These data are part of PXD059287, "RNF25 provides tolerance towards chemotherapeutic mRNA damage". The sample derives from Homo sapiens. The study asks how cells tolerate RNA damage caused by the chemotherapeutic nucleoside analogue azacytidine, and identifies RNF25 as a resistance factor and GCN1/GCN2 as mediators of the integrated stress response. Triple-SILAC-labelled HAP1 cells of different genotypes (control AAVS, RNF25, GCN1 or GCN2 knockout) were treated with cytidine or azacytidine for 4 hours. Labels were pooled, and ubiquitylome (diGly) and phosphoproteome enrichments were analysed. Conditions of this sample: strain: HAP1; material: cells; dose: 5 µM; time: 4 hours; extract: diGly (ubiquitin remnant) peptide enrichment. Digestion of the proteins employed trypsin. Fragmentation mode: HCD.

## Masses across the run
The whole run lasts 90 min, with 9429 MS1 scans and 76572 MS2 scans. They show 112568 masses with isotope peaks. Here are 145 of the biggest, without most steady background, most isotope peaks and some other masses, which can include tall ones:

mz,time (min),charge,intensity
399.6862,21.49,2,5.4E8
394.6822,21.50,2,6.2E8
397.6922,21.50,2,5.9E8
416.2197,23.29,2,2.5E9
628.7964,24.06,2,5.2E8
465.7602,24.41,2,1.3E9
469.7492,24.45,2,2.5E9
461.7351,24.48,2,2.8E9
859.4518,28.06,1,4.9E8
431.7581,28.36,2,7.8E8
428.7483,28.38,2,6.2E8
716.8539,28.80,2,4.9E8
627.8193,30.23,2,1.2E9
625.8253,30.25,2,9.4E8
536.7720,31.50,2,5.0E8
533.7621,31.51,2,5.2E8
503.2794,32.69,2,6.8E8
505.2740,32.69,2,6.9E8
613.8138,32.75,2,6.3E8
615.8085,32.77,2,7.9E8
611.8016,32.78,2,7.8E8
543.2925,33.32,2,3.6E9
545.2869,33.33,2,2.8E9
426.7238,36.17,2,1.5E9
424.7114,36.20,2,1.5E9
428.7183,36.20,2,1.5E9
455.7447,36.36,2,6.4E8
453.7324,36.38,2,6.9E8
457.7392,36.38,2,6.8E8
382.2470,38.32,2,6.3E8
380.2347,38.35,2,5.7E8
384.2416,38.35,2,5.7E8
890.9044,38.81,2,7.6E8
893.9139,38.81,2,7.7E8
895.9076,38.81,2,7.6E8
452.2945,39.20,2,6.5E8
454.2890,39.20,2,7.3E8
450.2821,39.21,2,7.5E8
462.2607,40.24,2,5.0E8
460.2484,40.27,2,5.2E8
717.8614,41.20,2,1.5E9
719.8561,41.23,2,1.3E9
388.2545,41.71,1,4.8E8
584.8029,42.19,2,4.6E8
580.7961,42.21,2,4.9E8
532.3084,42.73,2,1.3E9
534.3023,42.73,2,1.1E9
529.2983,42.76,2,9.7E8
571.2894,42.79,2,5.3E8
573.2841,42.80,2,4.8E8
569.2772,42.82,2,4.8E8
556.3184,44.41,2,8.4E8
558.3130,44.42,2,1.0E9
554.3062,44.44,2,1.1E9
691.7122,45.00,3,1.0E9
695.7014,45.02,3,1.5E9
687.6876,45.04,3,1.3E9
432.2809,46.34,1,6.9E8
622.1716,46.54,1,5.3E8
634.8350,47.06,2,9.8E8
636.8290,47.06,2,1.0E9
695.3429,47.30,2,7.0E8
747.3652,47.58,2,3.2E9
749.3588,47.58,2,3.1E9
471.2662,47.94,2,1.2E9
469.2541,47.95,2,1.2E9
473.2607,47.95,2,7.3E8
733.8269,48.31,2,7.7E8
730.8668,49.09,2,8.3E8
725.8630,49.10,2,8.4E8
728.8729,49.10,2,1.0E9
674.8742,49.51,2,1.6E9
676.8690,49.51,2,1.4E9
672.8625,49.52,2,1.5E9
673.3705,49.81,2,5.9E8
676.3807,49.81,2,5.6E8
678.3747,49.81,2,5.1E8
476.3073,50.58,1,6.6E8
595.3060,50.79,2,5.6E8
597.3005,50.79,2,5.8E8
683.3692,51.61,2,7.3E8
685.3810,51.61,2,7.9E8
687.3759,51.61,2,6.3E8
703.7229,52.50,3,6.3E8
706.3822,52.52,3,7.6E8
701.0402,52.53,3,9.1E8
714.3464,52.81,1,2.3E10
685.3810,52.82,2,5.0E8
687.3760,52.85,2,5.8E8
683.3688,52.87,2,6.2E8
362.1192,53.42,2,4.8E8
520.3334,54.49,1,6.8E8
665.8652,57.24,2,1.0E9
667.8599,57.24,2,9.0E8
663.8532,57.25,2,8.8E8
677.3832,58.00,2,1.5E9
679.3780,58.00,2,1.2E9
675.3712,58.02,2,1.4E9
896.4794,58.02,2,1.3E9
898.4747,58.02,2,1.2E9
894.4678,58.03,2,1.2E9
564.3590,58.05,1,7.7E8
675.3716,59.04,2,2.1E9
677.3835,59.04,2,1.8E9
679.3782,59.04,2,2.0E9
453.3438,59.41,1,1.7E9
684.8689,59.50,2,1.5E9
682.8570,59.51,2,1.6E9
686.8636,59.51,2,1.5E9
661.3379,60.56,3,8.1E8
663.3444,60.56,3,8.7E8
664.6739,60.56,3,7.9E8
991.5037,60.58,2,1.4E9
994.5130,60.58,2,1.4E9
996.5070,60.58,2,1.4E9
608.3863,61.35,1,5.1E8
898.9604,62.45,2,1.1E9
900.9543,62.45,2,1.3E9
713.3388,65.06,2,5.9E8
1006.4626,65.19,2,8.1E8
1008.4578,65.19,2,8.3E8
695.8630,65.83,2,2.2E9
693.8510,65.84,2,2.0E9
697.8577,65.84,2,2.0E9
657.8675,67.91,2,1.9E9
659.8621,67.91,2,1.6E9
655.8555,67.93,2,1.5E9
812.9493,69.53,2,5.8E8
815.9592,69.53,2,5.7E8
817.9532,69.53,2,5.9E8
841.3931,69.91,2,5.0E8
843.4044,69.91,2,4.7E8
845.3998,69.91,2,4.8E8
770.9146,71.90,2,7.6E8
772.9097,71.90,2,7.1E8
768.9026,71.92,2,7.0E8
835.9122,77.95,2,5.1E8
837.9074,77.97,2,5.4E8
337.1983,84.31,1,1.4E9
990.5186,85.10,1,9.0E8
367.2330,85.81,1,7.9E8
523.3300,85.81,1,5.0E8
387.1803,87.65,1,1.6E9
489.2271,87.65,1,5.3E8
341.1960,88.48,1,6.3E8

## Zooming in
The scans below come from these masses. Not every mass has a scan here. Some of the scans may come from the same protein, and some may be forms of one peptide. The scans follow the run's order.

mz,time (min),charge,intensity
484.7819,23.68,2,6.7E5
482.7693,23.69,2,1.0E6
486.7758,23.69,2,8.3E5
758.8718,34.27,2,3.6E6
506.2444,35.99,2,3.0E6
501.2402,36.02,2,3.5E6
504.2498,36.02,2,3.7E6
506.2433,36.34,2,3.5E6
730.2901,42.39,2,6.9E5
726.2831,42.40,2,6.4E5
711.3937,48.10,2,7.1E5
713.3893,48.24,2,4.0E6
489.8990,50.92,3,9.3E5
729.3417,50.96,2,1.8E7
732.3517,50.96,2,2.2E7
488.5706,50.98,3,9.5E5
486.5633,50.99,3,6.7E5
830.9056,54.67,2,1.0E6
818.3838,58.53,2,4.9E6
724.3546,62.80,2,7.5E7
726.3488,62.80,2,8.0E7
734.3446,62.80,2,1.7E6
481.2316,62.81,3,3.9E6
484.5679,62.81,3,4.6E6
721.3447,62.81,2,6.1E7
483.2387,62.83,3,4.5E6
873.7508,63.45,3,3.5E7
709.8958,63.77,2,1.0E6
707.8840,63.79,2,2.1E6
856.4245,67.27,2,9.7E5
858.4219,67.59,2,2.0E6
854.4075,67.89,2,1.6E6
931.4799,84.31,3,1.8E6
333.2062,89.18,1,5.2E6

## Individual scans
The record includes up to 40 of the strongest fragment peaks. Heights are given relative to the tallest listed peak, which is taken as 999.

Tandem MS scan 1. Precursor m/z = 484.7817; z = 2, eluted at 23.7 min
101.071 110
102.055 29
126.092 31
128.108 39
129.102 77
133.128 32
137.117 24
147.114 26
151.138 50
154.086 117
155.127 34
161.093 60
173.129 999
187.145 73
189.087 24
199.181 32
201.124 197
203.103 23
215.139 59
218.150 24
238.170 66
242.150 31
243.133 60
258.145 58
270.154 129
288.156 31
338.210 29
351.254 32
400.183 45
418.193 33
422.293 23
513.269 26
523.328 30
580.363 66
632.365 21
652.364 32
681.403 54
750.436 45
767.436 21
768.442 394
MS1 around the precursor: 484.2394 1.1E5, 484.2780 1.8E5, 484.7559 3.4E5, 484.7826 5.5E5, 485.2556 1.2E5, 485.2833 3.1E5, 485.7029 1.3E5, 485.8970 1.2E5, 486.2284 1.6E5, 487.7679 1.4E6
Explained peaks:
173.129: a2
768.442: y8
201.124: b2
238.170: y2
580.363: y6
161.093: int(ST-CO)
681.403: y7
151.138: y1
750.436: y8-H2O
133.128: y1-H2O
351.254: y3
288.156: b3
189.087: int(ST)
422.293: y4
Ranking:
1) TVSTGTALSK(+4.03), 99%

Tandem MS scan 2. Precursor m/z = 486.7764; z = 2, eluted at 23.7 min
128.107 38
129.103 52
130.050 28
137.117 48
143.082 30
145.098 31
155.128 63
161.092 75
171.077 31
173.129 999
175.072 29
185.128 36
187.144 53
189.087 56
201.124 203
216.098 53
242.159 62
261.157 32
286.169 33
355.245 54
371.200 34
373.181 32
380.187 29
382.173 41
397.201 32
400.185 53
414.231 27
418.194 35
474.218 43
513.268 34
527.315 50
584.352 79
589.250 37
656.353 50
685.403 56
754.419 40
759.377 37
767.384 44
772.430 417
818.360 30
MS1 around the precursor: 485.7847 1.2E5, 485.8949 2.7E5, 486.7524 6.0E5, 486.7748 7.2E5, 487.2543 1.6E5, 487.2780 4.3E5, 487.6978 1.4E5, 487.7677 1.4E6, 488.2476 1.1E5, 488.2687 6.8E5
Relative to scan 1, this peptide measures about 3.99 Da heavier. Shared peaks include scan 1's b2. Moved by the same mass: that scan's y1 to 155.128, y2 to 242.159, y3 to 355.245, y6 to 584.352, y7 to 685.403.
Explained peaks:
173.129: a2
772.430: y8
201.124: b2
584.352: y6
161.092: int(ST-CO)
155.128: y1
242.159: y2
685.403: y7
189.087: int(ST)
355.245: y3
137.117: y1-H2O
754.419: y8-H2O
185.128: int(AL)
171.077: int(ST-H2O)
Ranking:
1) TVSTGTALSK(+8.01), 99%

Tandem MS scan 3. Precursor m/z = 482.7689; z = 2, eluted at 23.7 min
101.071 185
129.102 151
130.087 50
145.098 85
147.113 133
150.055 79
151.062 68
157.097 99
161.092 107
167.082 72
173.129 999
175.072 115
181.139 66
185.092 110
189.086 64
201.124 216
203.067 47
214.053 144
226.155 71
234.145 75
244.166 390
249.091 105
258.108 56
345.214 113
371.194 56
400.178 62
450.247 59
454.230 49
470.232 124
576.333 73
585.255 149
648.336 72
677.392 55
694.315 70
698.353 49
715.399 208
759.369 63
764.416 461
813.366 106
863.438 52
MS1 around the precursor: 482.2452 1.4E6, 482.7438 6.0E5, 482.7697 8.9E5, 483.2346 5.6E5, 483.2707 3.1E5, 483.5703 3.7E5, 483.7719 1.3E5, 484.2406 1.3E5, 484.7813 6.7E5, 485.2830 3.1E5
Relative to scan 1, the neutral mass is about 4.03 Da lighter. Recurring here: scan 1's b2. Moved by the same mass: that scan's y1 to 147.113, y2 to 234.145, y6 to 576.333, y8 to 764.416.
Explained peaks:
173.129: a2
764.416: y8
201.124: b2
129.102: y1-H2O
147.113: y1
234.145: y2
576.333: y6
371.194: b4-H2O
130.087: y1-NH3
Ranking:
1) TVSTGTALSK, 99%

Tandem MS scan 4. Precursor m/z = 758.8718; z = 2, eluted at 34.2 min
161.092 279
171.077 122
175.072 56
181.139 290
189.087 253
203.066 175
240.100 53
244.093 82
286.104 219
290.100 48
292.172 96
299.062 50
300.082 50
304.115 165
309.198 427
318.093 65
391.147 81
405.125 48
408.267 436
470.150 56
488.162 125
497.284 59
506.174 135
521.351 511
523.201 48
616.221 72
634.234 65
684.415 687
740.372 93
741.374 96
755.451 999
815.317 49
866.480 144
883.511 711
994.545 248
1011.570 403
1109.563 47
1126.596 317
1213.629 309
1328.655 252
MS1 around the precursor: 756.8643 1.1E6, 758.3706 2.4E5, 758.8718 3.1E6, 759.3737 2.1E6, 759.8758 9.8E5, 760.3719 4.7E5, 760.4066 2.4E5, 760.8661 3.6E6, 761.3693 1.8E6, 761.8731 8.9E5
Explained peaks:
755.451: y6
883.511: y7
684.415: y5
521.351: y4
408.267: y3
309.198: y2
1011.570: y8
1126.596: y9
1213.629: y10
181.139: y1
161.092: a2
189.087: b2
1328.655: y11
994.545: y8-NH3
286.104: b3-H2O
203.066: int(SD)
304.115: b3
866.480: y7-NH3
506.174: b5
488.162: b5-H2O
171.077: b2-H2O
292.172: y2-NH3
244.093: int(DQ)
391.147: b4
616.221: b6-H2O
634.234: b6
318.093: int(DSD)
175.072: int(SD-CO)
300.082: int(DSD-H2O)
815.317: b8-H2O
290.100: int(SDS)
405.125: int(SDSD)
1109.563: y9-NH3
Ranking:
1) TSDSDQQAYLVQR(+6.02), 99%

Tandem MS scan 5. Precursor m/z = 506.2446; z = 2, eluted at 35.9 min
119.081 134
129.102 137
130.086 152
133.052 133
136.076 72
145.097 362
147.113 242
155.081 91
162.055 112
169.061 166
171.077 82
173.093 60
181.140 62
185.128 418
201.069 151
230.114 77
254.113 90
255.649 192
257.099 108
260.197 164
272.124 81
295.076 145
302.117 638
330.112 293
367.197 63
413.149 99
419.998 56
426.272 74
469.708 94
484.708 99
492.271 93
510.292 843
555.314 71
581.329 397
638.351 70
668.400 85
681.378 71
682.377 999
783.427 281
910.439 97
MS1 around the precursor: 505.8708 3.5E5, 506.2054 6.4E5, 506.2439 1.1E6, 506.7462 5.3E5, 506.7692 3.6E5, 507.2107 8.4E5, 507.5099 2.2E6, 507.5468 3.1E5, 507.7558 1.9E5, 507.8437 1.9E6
Explained peaks:
682.377: y6
510.292: y4
302.117: a2
185.128: y1
581.329: y5
145.097: int(TA-CO)
330.112: b2
255.649: y4²⁺
413.149: b3-H2O
910.439: y7
155.081: int(TA-H2O)
173.093: int(TA)
Ranking:
1) TC[+125.0477]TAPLDR[+10.0083], 90%

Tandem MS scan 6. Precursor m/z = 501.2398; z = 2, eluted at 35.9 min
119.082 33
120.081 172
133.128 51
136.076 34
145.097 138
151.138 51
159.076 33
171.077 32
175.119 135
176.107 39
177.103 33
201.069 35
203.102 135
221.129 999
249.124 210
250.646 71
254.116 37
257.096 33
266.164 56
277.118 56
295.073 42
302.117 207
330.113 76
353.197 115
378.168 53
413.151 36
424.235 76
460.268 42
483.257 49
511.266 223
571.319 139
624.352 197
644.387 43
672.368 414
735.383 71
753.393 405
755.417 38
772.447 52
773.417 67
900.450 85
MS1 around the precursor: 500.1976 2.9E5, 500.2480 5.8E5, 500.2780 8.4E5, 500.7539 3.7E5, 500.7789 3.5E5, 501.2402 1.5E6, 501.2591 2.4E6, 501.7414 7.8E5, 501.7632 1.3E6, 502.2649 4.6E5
Compared with scan 5, the neutral mass is about 10.01 Da lighter. Recurring here: that scan's b2. Moved by the same mass, divided by the ion's charge: that scan's y1 to 175.119, y4²⁺ to 250.646, y5 to 571.319, y6 to 672.368.
Explained peaks:
672.368: y6
302.117: a2
571.319: y5
175.119: y1
330.113: b2
250.646: y4²⁺
483.257: y4-NH3
413.151: b3-H2O
Ranking:
1) TC[+125.0477]TAPLDR, 90%

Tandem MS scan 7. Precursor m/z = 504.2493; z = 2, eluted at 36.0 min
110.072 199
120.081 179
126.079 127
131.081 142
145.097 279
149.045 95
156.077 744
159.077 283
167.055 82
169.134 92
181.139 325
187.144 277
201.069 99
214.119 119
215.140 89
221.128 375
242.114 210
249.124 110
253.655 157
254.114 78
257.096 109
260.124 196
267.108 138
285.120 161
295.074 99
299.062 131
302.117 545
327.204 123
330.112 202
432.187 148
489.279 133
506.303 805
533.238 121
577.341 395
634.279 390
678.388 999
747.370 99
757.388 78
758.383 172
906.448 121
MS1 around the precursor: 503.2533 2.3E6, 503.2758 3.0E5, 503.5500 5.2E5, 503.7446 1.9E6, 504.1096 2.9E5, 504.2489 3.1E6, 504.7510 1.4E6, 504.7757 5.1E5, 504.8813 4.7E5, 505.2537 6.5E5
Compared with scan 6, this peptide measures about 6.02 Da heavier. The peaks in common include scan 6's b2. Shifted by that mass, divided by the ion's charge: that scan's y1 to 181.139, y4²⁺ to 253.655, y5 to 577.341, y6 to 678.388.
Explained peaks:
678.388: y6
506.303: y4
302.117: a2
577.341: y5
181.139: y1
330.112: b2
253.655: y4²⁺
489.279: y4-NH3
906.448: y7
Ranking:
1) TC[+125.0477]TAPLDR[+6.0201], 85%

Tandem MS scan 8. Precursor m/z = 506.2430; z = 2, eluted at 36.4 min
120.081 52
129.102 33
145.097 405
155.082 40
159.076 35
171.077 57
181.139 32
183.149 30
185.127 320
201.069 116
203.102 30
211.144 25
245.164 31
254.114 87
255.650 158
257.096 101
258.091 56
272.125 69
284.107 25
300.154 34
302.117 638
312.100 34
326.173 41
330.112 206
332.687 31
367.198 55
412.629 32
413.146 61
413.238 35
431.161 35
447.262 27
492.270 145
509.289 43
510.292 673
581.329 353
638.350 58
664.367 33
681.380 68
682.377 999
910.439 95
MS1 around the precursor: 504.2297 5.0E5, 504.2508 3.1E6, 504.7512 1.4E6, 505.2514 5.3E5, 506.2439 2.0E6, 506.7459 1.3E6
The same precursor as scan 5 and at about the same time. Shared peaks include scan 5's b2, y1, y4, y4²⁺, y5, y6 and y7.
Explained peaks:
682.377: y6
510.292: y4
302.117: a2
581.329: y5
185.127: y1
330.112: b2
255.650: y4²⁺
910.439: y7
413.146: b3-H2O
326.173: int(PLD)
413.238: y3
431.161: b3
312.100: b2-H2O
300.154: y2
664.367: y6-H2O
332.687: y6-H2O²⁺
183.149: int(PL-CO)
211.144: int(PL)
Ranking:
1) TC[+125.0477]TAPLDR[+10.0083], 90%

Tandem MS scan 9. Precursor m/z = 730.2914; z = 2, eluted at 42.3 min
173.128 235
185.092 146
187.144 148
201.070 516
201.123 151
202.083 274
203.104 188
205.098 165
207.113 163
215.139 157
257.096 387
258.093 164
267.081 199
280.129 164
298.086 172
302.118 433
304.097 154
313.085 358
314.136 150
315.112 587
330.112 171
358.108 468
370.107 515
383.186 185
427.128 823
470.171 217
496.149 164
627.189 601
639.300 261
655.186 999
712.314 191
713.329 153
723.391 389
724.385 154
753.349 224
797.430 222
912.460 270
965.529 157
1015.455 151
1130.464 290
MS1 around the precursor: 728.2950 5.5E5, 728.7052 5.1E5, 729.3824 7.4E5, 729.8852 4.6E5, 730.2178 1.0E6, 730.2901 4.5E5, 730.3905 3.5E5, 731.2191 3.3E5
Explained peaks:
427.128: b3-H2O
201.070: a1
302.118: a2
1130.464: y9
639.300: y5
753.349: y6
383.186: y2
330.112: b2
1015.455: y8
Ranking:
1) C[+125.0477]TDDFNGAQC[+125.0477]K[+8.0142], 75%

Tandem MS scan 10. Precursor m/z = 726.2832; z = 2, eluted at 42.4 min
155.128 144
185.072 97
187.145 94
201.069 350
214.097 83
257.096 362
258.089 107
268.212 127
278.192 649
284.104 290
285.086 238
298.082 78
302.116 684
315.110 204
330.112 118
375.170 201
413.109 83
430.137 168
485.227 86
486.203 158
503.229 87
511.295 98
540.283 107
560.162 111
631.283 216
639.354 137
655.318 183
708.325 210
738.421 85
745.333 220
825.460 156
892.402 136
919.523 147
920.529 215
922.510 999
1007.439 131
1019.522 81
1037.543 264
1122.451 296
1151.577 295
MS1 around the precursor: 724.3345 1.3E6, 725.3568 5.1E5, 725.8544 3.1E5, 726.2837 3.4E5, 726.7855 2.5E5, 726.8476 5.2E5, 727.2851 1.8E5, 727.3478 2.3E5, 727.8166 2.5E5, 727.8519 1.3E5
Explained peaks:
302.116: a2
201.069: a1
1122.451: y9
745.333: y6
631.283: y5
375.170: y2
486.203: y3-NH3
892.402: y7
1007.439: y8
330.112: b2
560.162: b4
503.229: y3
Ranking:
1) C[+125.0477]TDDFNGAQC[+125.0477]K, 90%

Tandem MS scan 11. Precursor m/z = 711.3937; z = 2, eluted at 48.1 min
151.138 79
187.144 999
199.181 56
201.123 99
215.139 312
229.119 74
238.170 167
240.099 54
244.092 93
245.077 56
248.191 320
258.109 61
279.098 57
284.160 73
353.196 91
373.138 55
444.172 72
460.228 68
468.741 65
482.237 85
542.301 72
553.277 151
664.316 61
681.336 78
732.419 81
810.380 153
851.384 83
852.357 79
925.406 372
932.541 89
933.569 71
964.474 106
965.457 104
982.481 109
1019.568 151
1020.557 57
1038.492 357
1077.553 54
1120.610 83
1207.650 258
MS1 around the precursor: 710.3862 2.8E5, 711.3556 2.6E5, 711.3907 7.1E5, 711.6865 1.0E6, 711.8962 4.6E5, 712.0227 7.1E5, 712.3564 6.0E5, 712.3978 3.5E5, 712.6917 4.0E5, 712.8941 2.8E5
Explained peaks:
187.144: a2
248.191: y2
215.139: b2
1207.650: y11
1019.568: y9
201.123: int(LS)
244.092: int(NE)
932.541: y8
1120.610: y10
732.419: y6
151.138: y1
284.160: b3-H2O
Ranking:
1) TLSTSSIQNEIPK(+4.03), 99%

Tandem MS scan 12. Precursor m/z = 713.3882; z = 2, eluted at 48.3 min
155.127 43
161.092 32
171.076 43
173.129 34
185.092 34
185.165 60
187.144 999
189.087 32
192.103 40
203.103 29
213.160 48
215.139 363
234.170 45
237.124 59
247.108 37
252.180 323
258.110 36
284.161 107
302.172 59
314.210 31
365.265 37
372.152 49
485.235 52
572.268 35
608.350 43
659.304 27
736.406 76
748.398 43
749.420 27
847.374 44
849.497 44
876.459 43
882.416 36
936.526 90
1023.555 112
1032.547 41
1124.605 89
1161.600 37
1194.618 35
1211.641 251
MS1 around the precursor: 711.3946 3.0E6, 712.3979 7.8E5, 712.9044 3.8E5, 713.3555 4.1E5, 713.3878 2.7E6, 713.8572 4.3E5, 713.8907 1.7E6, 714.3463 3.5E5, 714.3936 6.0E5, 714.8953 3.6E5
Relative to scan 11, the neutral mass is about 3.99 Da heavier. Shared peaks include scan 11's b2. Shifted by that mass: that scan's y1 to 155.127, y2 to 252.180, y6 to 736.406, y8 to 936.526, y9 to 1023.555.
Explained peaks:
187.144: a2
215.139: b2
252.180: y2
1211.641: y11
1023.555: y9
284.161: b3-H2O
936.526: y8
1124.605: y10
736.406: y6
302.172: b3
485.235: int(IQNE)
372.152: int(QNE)
234.170: y2-H2O
849.497: y7
155.127: y1
171.076: int(ST-H2O)
608.350: y5
365.265: y3
1194.618: y11-NH3
161.092: int(ST-CO)
189.087: int(ST)
Ranking:
1) TLSTSSIQNEIPK(+8.01), 99%

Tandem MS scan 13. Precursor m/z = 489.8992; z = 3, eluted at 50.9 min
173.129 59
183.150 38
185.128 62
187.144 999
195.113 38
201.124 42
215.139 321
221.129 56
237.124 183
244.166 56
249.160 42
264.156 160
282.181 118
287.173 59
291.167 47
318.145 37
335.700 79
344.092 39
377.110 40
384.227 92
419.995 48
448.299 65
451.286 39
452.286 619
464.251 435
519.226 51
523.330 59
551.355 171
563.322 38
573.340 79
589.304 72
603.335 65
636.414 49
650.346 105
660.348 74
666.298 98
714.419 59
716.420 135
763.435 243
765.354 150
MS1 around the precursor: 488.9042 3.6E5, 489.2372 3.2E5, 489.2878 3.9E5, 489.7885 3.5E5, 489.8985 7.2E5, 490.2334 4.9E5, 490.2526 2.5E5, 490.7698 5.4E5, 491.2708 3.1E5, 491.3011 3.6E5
Explained peaks:
452.286: y4
551.355: y5
282.181: y2
185.128: y1
714.419: y6
221.129: a2
377.110: int(NM(+15.99)D)
Ranking:
1) TFNM(+15.99)DEYVGLPR(+10.01), 75%

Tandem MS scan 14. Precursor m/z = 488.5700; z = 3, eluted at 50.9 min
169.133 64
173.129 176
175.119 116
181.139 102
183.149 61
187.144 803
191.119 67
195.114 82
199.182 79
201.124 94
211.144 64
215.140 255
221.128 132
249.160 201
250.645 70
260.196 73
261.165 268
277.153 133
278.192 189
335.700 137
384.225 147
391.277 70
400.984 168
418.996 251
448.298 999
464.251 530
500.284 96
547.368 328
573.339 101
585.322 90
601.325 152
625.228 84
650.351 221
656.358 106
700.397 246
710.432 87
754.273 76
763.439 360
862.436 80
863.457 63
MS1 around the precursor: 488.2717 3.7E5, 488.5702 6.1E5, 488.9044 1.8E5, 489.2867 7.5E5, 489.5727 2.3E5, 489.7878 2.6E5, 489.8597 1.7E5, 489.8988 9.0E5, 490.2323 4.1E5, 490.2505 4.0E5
Explained peaks:
448.298: y4
547.368: y5
261.165: y2-NH3
278.192: y2
221.128: a2
181.139: y1
710.432: y6
625.228: b5
754.273: b6
391.277: y3
Ranking:
1) TFNM(+15.99)DEYVGLPR(+6.02), 99%

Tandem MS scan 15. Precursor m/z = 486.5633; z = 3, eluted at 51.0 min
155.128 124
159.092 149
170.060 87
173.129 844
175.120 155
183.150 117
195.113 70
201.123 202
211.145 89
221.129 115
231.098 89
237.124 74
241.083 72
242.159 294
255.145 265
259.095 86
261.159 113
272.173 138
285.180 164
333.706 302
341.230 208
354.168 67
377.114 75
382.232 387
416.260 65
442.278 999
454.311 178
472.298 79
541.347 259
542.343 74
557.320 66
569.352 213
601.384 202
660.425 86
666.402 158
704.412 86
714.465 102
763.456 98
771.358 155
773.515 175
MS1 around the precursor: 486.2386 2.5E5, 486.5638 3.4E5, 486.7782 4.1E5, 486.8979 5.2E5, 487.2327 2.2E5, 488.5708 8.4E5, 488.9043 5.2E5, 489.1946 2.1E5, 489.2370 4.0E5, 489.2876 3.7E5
Relative to scan 14, this peptide measures about 6.02 Da lighter. Shifted by that mass: that scan's y1 to 175.120, y2 to 272.173, y4 to 442.278, y5 to 541.347, y6 to 704.412.
Explained peaks:
442.278: y4
255.145: y2-NH3
541.347: y5
175.120: y1
272.173: y2
221.129: a2
704.412: y6
377.114: int(NM(+15.99)D)
Ranking:
1) TFNM(+15.99)DEYVGLPR, 90%

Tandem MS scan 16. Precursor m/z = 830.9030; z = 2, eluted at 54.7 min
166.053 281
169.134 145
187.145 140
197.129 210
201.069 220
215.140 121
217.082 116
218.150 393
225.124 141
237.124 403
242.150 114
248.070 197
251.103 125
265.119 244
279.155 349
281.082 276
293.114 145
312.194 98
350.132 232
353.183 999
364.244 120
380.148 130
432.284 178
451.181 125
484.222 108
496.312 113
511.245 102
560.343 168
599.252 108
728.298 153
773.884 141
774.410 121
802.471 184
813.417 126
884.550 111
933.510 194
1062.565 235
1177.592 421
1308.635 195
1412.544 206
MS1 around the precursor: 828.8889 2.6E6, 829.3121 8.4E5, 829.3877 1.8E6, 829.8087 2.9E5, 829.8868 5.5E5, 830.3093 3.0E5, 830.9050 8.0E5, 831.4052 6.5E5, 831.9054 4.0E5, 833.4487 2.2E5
Explained peaks:
353.183: b3
1177.592: y9
218.150: y2
1062.565: y8
197.129: a2
1308.635: y10
933.510: y7
802.471: y6
432.284: y4
560.343: y5
728.298: b6
225.124: b2
187.145: int(TI-CO)
215.140: int(TI)
242.150: int(LQ)
484.222: b4
599.252: b5
Ranking:
1) (-17.03)-QLQMDEMK(+114.04)QTIAK, 99%

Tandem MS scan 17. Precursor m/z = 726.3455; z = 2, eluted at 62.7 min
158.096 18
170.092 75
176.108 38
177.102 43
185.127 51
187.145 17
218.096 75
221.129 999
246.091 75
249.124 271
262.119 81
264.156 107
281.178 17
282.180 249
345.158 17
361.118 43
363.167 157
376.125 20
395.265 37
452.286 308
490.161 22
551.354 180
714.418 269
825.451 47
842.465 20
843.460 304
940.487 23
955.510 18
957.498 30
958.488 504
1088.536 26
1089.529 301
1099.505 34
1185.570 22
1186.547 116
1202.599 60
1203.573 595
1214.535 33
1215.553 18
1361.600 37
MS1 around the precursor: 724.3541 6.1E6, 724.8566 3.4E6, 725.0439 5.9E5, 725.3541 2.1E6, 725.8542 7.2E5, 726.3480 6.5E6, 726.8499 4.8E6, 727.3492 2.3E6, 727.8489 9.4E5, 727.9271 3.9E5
Explained peaks:
221.129: a2
1203.573: y10
958.488: y8
452.286: y4
843.460: y7
1089.529: y9
249.124: b2
714.418: y6
282.180: y2
551.354: y5
363.167: b3
1186.547: y10-NH3
262.119: int(FN)
246.091: int(NM)
218.096: int(NM-CO)
185.127: y1
825.451: y7-H2O
361.118: int(NMD)
395.265: y3
1185.570: y10-H2O
490.161: int(NMDE)
345.158: b3-H2O
Ranking:
1) TFNMDEYVGLPR(+10.01), 99%

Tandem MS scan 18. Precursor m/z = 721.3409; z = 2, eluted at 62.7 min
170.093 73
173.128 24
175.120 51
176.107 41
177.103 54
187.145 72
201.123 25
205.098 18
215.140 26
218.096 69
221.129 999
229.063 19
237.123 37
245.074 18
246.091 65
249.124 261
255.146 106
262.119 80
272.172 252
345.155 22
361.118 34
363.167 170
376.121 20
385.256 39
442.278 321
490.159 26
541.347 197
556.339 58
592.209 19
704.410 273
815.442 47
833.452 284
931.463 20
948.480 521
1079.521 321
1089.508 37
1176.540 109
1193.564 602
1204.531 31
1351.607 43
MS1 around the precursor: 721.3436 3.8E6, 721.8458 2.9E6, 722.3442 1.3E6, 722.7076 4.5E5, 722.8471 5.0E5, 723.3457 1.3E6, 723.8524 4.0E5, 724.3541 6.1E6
Compared with scan 17, the neutral mass is about 10.01 Da lighter. The peaks in common include that scan's b2 and b3. Shifted by that mass: that scan's y1 to 175.120, y2 to 272.172, y3 to 385.256, y4 to 442.278, y5 to 541.347.
Explained peaks:
221.129: a2
1193.564: y10
948.480: y8
1079.521: y9
442.278: y4
833.452: y7
704.410: y6
249.124: b2
272.172: y2
541.347: y5
363.167: b3
1176.540: y10-NH3
255.146: y2-NH3
262.119: int(FN)
218.096: int(NM-CO)
246.091: int(NM)
175.120: y1
815.442: y7-H2O
385.256: y3
361.118: int(NMD)
490.159: int(NMDE)
345.155: b3-H2O
376.121: int(MDE)
592.209: b5-NH3
Ranking:
1) TFNMDEYVGLPR, 99%

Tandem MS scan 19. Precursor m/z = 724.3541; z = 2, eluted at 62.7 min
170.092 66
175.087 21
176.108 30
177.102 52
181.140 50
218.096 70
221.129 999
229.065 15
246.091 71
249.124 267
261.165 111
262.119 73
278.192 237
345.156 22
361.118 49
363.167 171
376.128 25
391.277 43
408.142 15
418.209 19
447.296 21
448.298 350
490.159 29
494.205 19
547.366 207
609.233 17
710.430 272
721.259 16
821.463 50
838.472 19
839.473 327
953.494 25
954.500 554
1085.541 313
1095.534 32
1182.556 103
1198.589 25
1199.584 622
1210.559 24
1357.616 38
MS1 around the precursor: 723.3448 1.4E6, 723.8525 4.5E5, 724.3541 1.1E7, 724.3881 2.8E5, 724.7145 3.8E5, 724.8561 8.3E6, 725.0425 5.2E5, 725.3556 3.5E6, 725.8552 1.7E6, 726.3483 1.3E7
Relative to scan 18, this peptide measures about 6.03 Da heavier. The peaks in common include that scan's b2 and b3. Shifted by that mass: scan 18's y1 to 181.140, y2 to 278.192, y3 to 391.277, y4 to 448.298, y5 to 547.366.
Explained peaks:
221.129: a2
1199.584: y10
954.500: y8
448.298: y4
839.473: y7
1085.541: y9
710.430: y6
249.124: b2
278.192: y2
547.366: y5
363.167: b3
261.165: y2-NH3
1182.556: y10-NH3
262.119: int(FN)
246.091: int(NM)
218.096: int(NM-CO)
821.463: y7-H2O
181.140: y1
361.118: int(NMD)
391.277: y3
490.159: int(NMDE)
345.156: b3-H2O
494.205: b4
609.233: b5
408.142: int(DEY)
Ranking:
1) TFNMDEYVGLPR(+6.02), 99%

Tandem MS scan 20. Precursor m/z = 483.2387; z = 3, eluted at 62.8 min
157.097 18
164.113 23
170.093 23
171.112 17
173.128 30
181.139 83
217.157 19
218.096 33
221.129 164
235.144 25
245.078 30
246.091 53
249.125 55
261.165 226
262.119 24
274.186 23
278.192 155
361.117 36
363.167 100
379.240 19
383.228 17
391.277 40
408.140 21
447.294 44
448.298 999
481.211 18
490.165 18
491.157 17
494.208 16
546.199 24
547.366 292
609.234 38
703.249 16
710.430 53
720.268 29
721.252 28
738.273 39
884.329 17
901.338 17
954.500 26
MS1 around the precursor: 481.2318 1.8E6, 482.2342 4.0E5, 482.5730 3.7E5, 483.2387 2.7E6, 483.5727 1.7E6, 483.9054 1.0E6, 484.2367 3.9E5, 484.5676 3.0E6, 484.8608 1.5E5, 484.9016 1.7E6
Same neutral mass as scan 19, at another charge and at about the same time. Recurring here: scan 19's b5, y1, y2, y3, y4, y5, y6 and y8.
Explained peaks:
448.298: y4
547.366: y5
261.165: y2-NH3
221.129: a2
278.192: y2
363.167: b3
181.139: y1
249.125: b2
710.430: y6
246.091: int(NM)
391.277: y3
738.273: b6
609.234: b5
361.117: int(NMD)
218.096: int(NM-CO)
245.078: int(DE)
720.268: b6-H2O
721.252: b6-NH3
954.500: y8
262.119: int(FN)
274.186: y5²⁺
164.113: y1-NH3
408.140: int(DEY)
490.165: int(NMDE)
157.097: int(VG)
171.112: int(GL)
901.338: b7
494.208: b4
Ranking:
1) TFNMDEYVGLPR(+6.02), 99%

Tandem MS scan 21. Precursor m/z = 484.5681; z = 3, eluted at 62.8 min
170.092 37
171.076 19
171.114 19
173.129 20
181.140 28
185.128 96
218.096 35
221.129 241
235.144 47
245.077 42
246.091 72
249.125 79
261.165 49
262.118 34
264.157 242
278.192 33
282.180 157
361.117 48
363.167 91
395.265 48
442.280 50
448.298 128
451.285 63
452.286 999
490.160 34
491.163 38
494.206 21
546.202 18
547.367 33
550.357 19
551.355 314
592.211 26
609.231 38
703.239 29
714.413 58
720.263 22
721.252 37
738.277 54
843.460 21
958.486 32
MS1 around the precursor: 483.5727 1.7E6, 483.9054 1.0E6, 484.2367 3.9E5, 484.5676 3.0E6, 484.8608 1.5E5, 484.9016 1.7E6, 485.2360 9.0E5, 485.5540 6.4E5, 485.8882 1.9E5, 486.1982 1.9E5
The same neutral mass as scan 17, in a different charge state and at about the same time. The peaks in common include scan 17's y1, y2, y3, y4, y5, y6, y7 and y8.
Explained peaks:
452.286: y4
551.355: y5
221.129: a2
282.180: y2
185.128: y1
363.167: b3
249.125: b2
246.091: int(NM)
714.413: y6
738.277: b6
361.117: int(NMD)
395.265: y3
245.077: int(DE)
609.231: b5
721.252: b6-NH3
218.096: int(NM-CO)
490.160: int(NMDE)
262.118: int(FN)
958.486: y8
592.211: b5-NH3
720.263: b6-H2O
843.460: y7
494.206: b4
171.114: int(GL)
Ranking:
1) TFNMDEYVGLPR(+10.01), 99%

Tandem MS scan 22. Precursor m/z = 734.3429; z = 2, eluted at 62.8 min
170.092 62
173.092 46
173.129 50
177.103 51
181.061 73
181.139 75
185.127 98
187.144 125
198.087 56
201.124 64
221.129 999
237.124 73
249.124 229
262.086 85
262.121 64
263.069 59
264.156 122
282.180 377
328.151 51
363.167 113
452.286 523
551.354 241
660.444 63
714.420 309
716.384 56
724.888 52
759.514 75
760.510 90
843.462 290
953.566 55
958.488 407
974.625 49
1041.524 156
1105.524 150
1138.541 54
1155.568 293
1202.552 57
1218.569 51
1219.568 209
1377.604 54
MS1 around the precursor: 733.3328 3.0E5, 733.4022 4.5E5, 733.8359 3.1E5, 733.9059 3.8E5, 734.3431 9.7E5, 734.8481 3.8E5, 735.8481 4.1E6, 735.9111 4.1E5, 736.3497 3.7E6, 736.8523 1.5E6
Against scan 15, the neutral mass is about 10.00 Da heavier. Moved by the same mass: scan 15's y1 to 185.127, y2 to 282.180, y4 to 452.286, y5 to 551.354, y6 to 714.420.
Explained peaks:
221.129: a2
452.286: y4
958.488: y8
282.180: y2
714.420: y6
1155.568: y10-CH4SO
843.462: y7
551.354: y5
249.124: b2
1219.568: y10
1041.524: y9-CH4SO
1105.524: y9
363.167: b3
185.127: y1
262.086: int(NM(+15.99))
262.121: int(FN)
263.069: int(M(+15.99)D)
Ranking:
1) TFNM(+15.99)DEYVGLPR(+10.01), 99%

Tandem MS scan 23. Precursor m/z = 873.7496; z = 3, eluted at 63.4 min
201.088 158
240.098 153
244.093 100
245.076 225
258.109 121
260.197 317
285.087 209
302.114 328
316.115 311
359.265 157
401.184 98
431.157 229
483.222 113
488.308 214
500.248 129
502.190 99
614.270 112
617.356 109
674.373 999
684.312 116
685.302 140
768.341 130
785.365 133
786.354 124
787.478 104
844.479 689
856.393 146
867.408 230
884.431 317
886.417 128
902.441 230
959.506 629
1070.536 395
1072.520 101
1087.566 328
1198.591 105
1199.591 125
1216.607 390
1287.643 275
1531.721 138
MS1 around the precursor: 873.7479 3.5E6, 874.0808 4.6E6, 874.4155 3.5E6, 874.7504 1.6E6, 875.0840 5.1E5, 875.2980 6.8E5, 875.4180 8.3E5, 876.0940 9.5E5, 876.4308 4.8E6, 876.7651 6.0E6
Explained peaks:
674.373: y6
844.479: y8
959.506: y9
1070.536: y10-NH3
1216.607: y11
302.114: int(WD)
1087.566: y10
884.431: b7-H2O
260.197: y2
316.115: int(DEA)
1287.643: y12
902.441: b7
431.157: int(WDE)
245.076: int(DE)
488.308: y4
201.088: int(EA)
359.265: y3
240.098: b2-H2O
685.302: b5-NH3
1531.721: y14
785.365: b6-H2O
500.248: b3
1199.591: y11-NH3
786.354: b6-NH3
258.109: b2
684.312: b5-H2O
483.222: b3-NH3
617.356: y5
1198.591: y11-H2O
244.093: int(QD)
401.184: int(VWD)
Ranking:
1) QEK(+114.04)MATVWDEAEQDGIGEEVLK, 99%

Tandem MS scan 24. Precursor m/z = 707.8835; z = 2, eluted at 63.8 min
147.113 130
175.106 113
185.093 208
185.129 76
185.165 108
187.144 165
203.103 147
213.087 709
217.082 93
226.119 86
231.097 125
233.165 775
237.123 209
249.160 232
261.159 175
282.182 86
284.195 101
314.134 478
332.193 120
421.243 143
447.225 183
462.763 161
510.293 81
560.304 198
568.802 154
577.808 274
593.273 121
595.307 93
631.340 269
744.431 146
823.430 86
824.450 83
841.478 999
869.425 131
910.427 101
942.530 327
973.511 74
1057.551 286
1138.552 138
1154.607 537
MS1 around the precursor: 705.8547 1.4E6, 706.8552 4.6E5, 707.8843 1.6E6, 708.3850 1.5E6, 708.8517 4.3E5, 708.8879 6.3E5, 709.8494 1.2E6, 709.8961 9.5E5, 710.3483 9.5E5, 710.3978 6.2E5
Explained peaks:
841.478: y8
233.165: a2
213.087: int(PD)
1154.607: b11
314.134: int(PDT)
942.530: y9
1057.551: y10
577.808: y11²⁺
631.340: y6
185.093: int(PD-CO)
560.304: y5
447.225: y4
261.159: b2
462.763: y9-H2O²⁺
568.802: y11-H2O²⁺
744.431: y7
421.243: y8²⁺
147.113: y1
332.193: y3
595.307: int(PDTPLA)
217.082: int(DT)
282.182: int(PLA)
824.450: y8-NH3
510.293: int(PLALD)
185.129: int(LA)
Ranking:
1) LFPDTPLALDANK, 99%

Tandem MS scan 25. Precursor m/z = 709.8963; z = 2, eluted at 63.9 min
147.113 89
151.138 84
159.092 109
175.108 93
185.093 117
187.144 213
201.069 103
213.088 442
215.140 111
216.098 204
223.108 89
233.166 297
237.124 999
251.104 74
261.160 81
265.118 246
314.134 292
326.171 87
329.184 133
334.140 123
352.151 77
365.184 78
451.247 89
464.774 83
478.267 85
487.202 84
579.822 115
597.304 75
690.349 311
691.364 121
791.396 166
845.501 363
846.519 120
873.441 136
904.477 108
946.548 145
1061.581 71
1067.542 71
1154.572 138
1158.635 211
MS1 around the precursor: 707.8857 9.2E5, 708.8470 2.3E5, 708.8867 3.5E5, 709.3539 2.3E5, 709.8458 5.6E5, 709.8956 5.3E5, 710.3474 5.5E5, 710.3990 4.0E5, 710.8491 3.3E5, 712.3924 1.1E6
Compared with scan 24, the neutral mass is about 4.03 Da heavier. Shared peaks include that scan's b2. Moved by the same mass: that scan's y1 to 151.138, y4 to 451.247, y8 to 845.501, y9 to 946.548, y10 to 1061.581.
Explained peaks:
845.501: y8
233.166: a2
314.134: int(PDT)
1158.635: y11
946.548: y9
579.822: y11²⁺
451.247: y4
151.138: y1
464.774: y9-H2O²⁺
261.160: b2
1061.581: y10
Ranking:
1) LFPDTPLALDANK(+4.03), 99%

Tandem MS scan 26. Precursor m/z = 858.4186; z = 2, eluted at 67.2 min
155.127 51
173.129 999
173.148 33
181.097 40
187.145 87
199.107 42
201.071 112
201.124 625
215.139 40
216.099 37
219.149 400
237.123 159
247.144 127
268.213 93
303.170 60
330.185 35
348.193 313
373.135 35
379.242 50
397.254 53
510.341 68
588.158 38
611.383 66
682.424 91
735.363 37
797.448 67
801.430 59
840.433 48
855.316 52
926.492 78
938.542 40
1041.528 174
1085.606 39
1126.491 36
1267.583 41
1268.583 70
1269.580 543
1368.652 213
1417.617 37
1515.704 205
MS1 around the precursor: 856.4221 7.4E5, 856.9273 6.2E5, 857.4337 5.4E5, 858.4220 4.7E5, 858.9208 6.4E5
Explained peaks:
173.129: a2
201.124: b2
1269.580: y10
219.149: int(VF-CO)
348.193: b3
1368.652: y11
1515.704: y12
1041.528: y9
247.144: int(VF)
268.213: y2
682.424: y6
187.145: int(TL-CO)
926.492: y8
510.341: y4
797.448: y7
611.383: y5
397.254: y3
155.127: y1
379.242: y3-H2O
215.139: int(TL)
330.185: b3-H2O
Ranking:
1) TVFVC[+125.0477]DEDATLELK[+8.0142], 90%

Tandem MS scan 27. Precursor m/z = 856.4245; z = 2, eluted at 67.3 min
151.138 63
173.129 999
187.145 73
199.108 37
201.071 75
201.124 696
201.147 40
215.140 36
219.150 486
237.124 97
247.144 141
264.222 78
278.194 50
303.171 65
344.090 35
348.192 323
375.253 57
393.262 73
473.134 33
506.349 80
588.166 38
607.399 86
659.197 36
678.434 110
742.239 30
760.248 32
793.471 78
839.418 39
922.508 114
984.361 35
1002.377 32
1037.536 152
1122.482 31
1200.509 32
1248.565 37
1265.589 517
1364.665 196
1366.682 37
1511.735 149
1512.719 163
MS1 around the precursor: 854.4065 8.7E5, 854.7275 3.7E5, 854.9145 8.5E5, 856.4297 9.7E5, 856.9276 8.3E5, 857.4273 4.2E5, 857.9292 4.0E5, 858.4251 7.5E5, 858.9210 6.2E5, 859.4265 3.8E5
Relative to scan 26, the neutral mass is about 3.99 Da lighter. The peaks in common include that scan's b2 and b3. Shifted by that mass: scan 26's y1 to 151.138, y2 to 264.222, y3 to 393.262, y4 to 506.349, y5 to 607.399.
Explained peaks:
173.129: a2
201.124: b2
1265.589: y10
219.150: int(VF-CO)
348.192: b3
1364.665: y11
1037.536: y9
1511.735: y12
247.144: int(VF)
922.508: y8
678.434: y6
607.399: y5
506.349: y4
264.222: y2
793.471: y7
393.262: y3
187.145: int(TL-CO)
151.138: y1
375.253: y3-H2O
588.166: int(C[+125.0477]DED)
1248.565: y10-NH3
215.140: int(TL)
344.090: int(C[+125.0477]D)
473.134: int(C[+125.0477]DE)
Ranking:
1) TVFVC[+125.0477]DEDATLELK[+4.0251], 90%

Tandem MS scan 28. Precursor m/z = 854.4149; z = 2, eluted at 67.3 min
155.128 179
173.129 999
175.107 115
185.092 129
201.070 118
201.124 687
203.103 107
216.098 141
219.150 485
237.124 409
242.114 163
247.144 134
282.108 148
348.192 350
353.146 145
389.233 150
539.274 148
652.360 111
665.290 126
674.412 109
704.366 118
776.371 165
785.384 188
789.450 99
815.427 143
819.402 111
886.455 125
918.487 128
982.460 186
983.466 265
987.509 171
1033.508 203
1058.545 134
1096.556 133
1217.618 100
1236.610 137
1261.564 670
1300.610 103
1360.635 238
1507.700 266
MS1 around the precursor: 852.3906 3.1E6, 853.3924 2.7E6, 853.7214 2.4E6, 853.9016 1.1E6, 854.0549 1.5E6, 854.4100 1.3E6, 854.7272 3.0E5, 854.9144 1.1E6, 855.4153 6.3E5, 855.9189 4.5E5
Against scan 27, the neutral mass is about 4.02 Da lighter. Shared peaks include scan 27's b2 and b3. Moved by the same mass: that scan's y6 to 674.412, y8 to 918.487, y9 to 1033.508, y10 to 1261.564, y11 to 1360.635.
Explained peaks:
173.129: a2
201.124: b2
1261.564: y10
219.150: int(VF-CO)
348.192: b3
1507.700: y12
1360.635: y11
1033.508: y9
247.144: int(VF)
918.487: y8
674.412: y6
Ranking:
1) TVFVC[+125.0477]DEDATLELK, 90%

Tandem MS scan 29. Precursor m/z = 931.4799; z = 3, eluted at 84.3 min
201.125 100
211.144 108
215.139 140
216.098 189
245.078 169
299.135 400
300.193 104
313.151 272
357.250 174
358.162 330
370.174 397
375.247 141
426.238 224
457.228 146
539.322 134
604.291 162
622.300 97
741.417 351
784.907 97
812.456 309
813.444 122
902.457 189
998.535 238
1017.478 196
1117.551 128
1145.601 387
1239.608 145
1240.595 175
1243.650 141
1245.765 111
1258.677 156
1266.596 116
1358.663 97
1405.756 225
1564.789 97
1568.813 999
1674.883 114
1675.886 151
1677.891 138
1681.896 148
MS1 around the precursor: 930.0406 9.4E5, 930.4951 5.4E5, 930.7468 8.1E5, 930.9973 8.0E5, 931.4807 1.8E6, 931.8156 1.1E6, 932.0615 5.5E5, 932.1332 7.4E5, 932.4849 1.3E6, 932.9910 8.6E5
Explained peaks:
1568.813: y12
299.135: b3
370.174: b4
313.151: int(TNP)
426.238: int(PSQL)
1017.478: y7
902.457: y6
1681.896: y13
457.228: int(ELVD)
539.322: int(PSQLL)
784.907: y12²⁺
1358.663: y10
Ranking:
1) [+42.0106]-AANATTNPSQLLPLELVDK[+114.0429]C[+125.0477]IGSR, 90%

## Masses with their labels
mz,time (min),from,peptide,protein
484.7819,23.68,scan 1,TVSTGTALSK(+4.03),OPTN
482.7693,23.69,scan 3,TVSTGTALSK,OPTN
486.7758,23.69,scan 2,TVSTGTALSK(+8.01),OPTN
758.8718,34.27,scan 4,TSDSDQQAYLVQR(+6.02),OPTN
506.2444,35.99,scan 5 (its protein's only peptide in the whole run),TC[+125.0477]TAPLDR[+10.0083],SLC25A25 (rests on one peptide)
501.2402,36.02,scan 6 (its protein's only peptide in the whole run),TC[+125.0477]TAPLDR,SLC25A25 (rests on one peptide)
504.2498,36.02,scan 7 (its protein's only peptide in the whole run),TC[+125.0477]TAPLDR[+6.0201],SLC25A25 (rests on one peptide)
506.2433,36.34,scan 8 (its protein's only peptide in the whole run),TC[+125.0477]TAPLDR[+10.0083],SLC25A25 (rests on one peptide)
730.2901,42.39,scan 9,C[+125.0477]TDDFNGAQC[+125.0477]K[+8.0142] (uncertain),"PSMC3, if the peptide is right"
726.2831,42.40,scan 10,C[+125.0477]TDDFNGAQC[+125.0477]K,PSMC3
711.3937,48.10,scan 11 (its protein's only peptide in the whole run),TLSTSSIQNEIPK(+4.03),FAM76A (rests on one peptide)
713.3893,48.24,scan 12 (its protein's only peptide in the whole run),TLSTSSIQNEIPK(+8.01),FAM76A (rests on one peptide)
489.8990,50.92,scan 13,TFNM(+15.99)DEYVGLPR(+10.01) (uncertain),"GNPDA1 (or a close relative), if the peptide is right"
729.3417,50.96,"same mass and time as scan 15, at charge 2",TFNM(+15.99)DEYVGLPR,GNPDA1 (or a close relative)
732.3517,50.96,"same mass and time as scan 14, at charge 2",TFNM(+15.99)DEYVGLPR(+6.02),GNPDA1 (or a close relative)
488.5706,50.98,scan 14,TFNM(+15.99)DEYVGLPR(+6.02),GNPDA1 (or a close relative)
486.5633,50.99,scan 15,TFNM(+15.99)DEYVGLPR,GNPDA1 (or a close relative)
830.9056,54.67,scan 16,(-17.03)-QLQMDEMK(+114.04)QTIAK,OPTN
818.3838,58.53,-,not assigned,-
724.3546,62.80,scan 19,TFNMDEYVGLPR(+6.02),GNPDA1 (or a close relative)
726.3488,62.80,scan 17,TFNMDEYVGLPR(+10.01),GNPDA1 (or a close relative)
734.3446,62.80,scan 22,TFNM(+15.99)DEYVGLPR(+10.01),GNPDA1 (or a close relative)
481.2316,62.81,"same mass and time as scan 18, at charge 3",TFNMDEYVGLPR,GNPDA1 (or a close relative)
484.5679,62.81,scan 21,TFNMDEYVGLPR(+10.01),GNPDA1 (or a close relative)
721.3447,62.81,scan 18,TFNMDEYVGLPR,GNPDA1 (or a close relative)
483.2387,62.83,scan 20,TFNMDEYVGLPR(+6.02),GNPDA1 (or a close relative)
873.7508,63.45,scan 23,QEK(+114.04)MATVWDEAEQDGIGEEVLK,PSMC3
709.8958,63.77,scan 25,LFPDTPLALDANK(+4.03),ILF3
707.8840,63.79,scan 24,LFPDTPLALDANK,ILF3
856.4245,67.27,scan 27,TVFVC[+125.0477]DEDATLELK[+4.0251],GNPDA1
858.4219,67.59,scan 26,TVFVC[+125.0477]DEDATLELK[+8.0142],GNPDA1
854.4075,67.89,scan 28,TVFVC[+125.0477]DEDATLELK,GNPDA1
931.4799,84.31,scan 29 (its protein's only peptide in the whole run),[+42.0106]-AANATTNPSQLLPLELVDK[+114.0429]C[+125.0477]IGSR,LSM5 (rests on one peptide)
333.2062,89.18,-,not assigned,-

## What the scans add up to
- Scans 1, 2, 3, 4 and 16: 3 peptides of Optineurin (OPTN, Q96CV9). These scans cover residues 204-213, 441-453 and 525-537 of its 577 residues.
- Scans 10 and 23: 2 peptides of 26S proteasome regulatory subunit 6A (PSMC3, P17980). These scans cover residues 14-35 and 387-397 of its 439 residues. Scan 9 may belong here too.
- Scans 14, 15, 17, 18, 19, 20, 21, 22, 26, 27 and 28: 2 peptides of Glucosamine-6-phosphate deaminase 1 (GNPDA1, P46926). These scans cover residues 68-79 and 235-248 of its 289 residues. 1 of the peptides could also come from a close relative. Scan 13 may belong here too.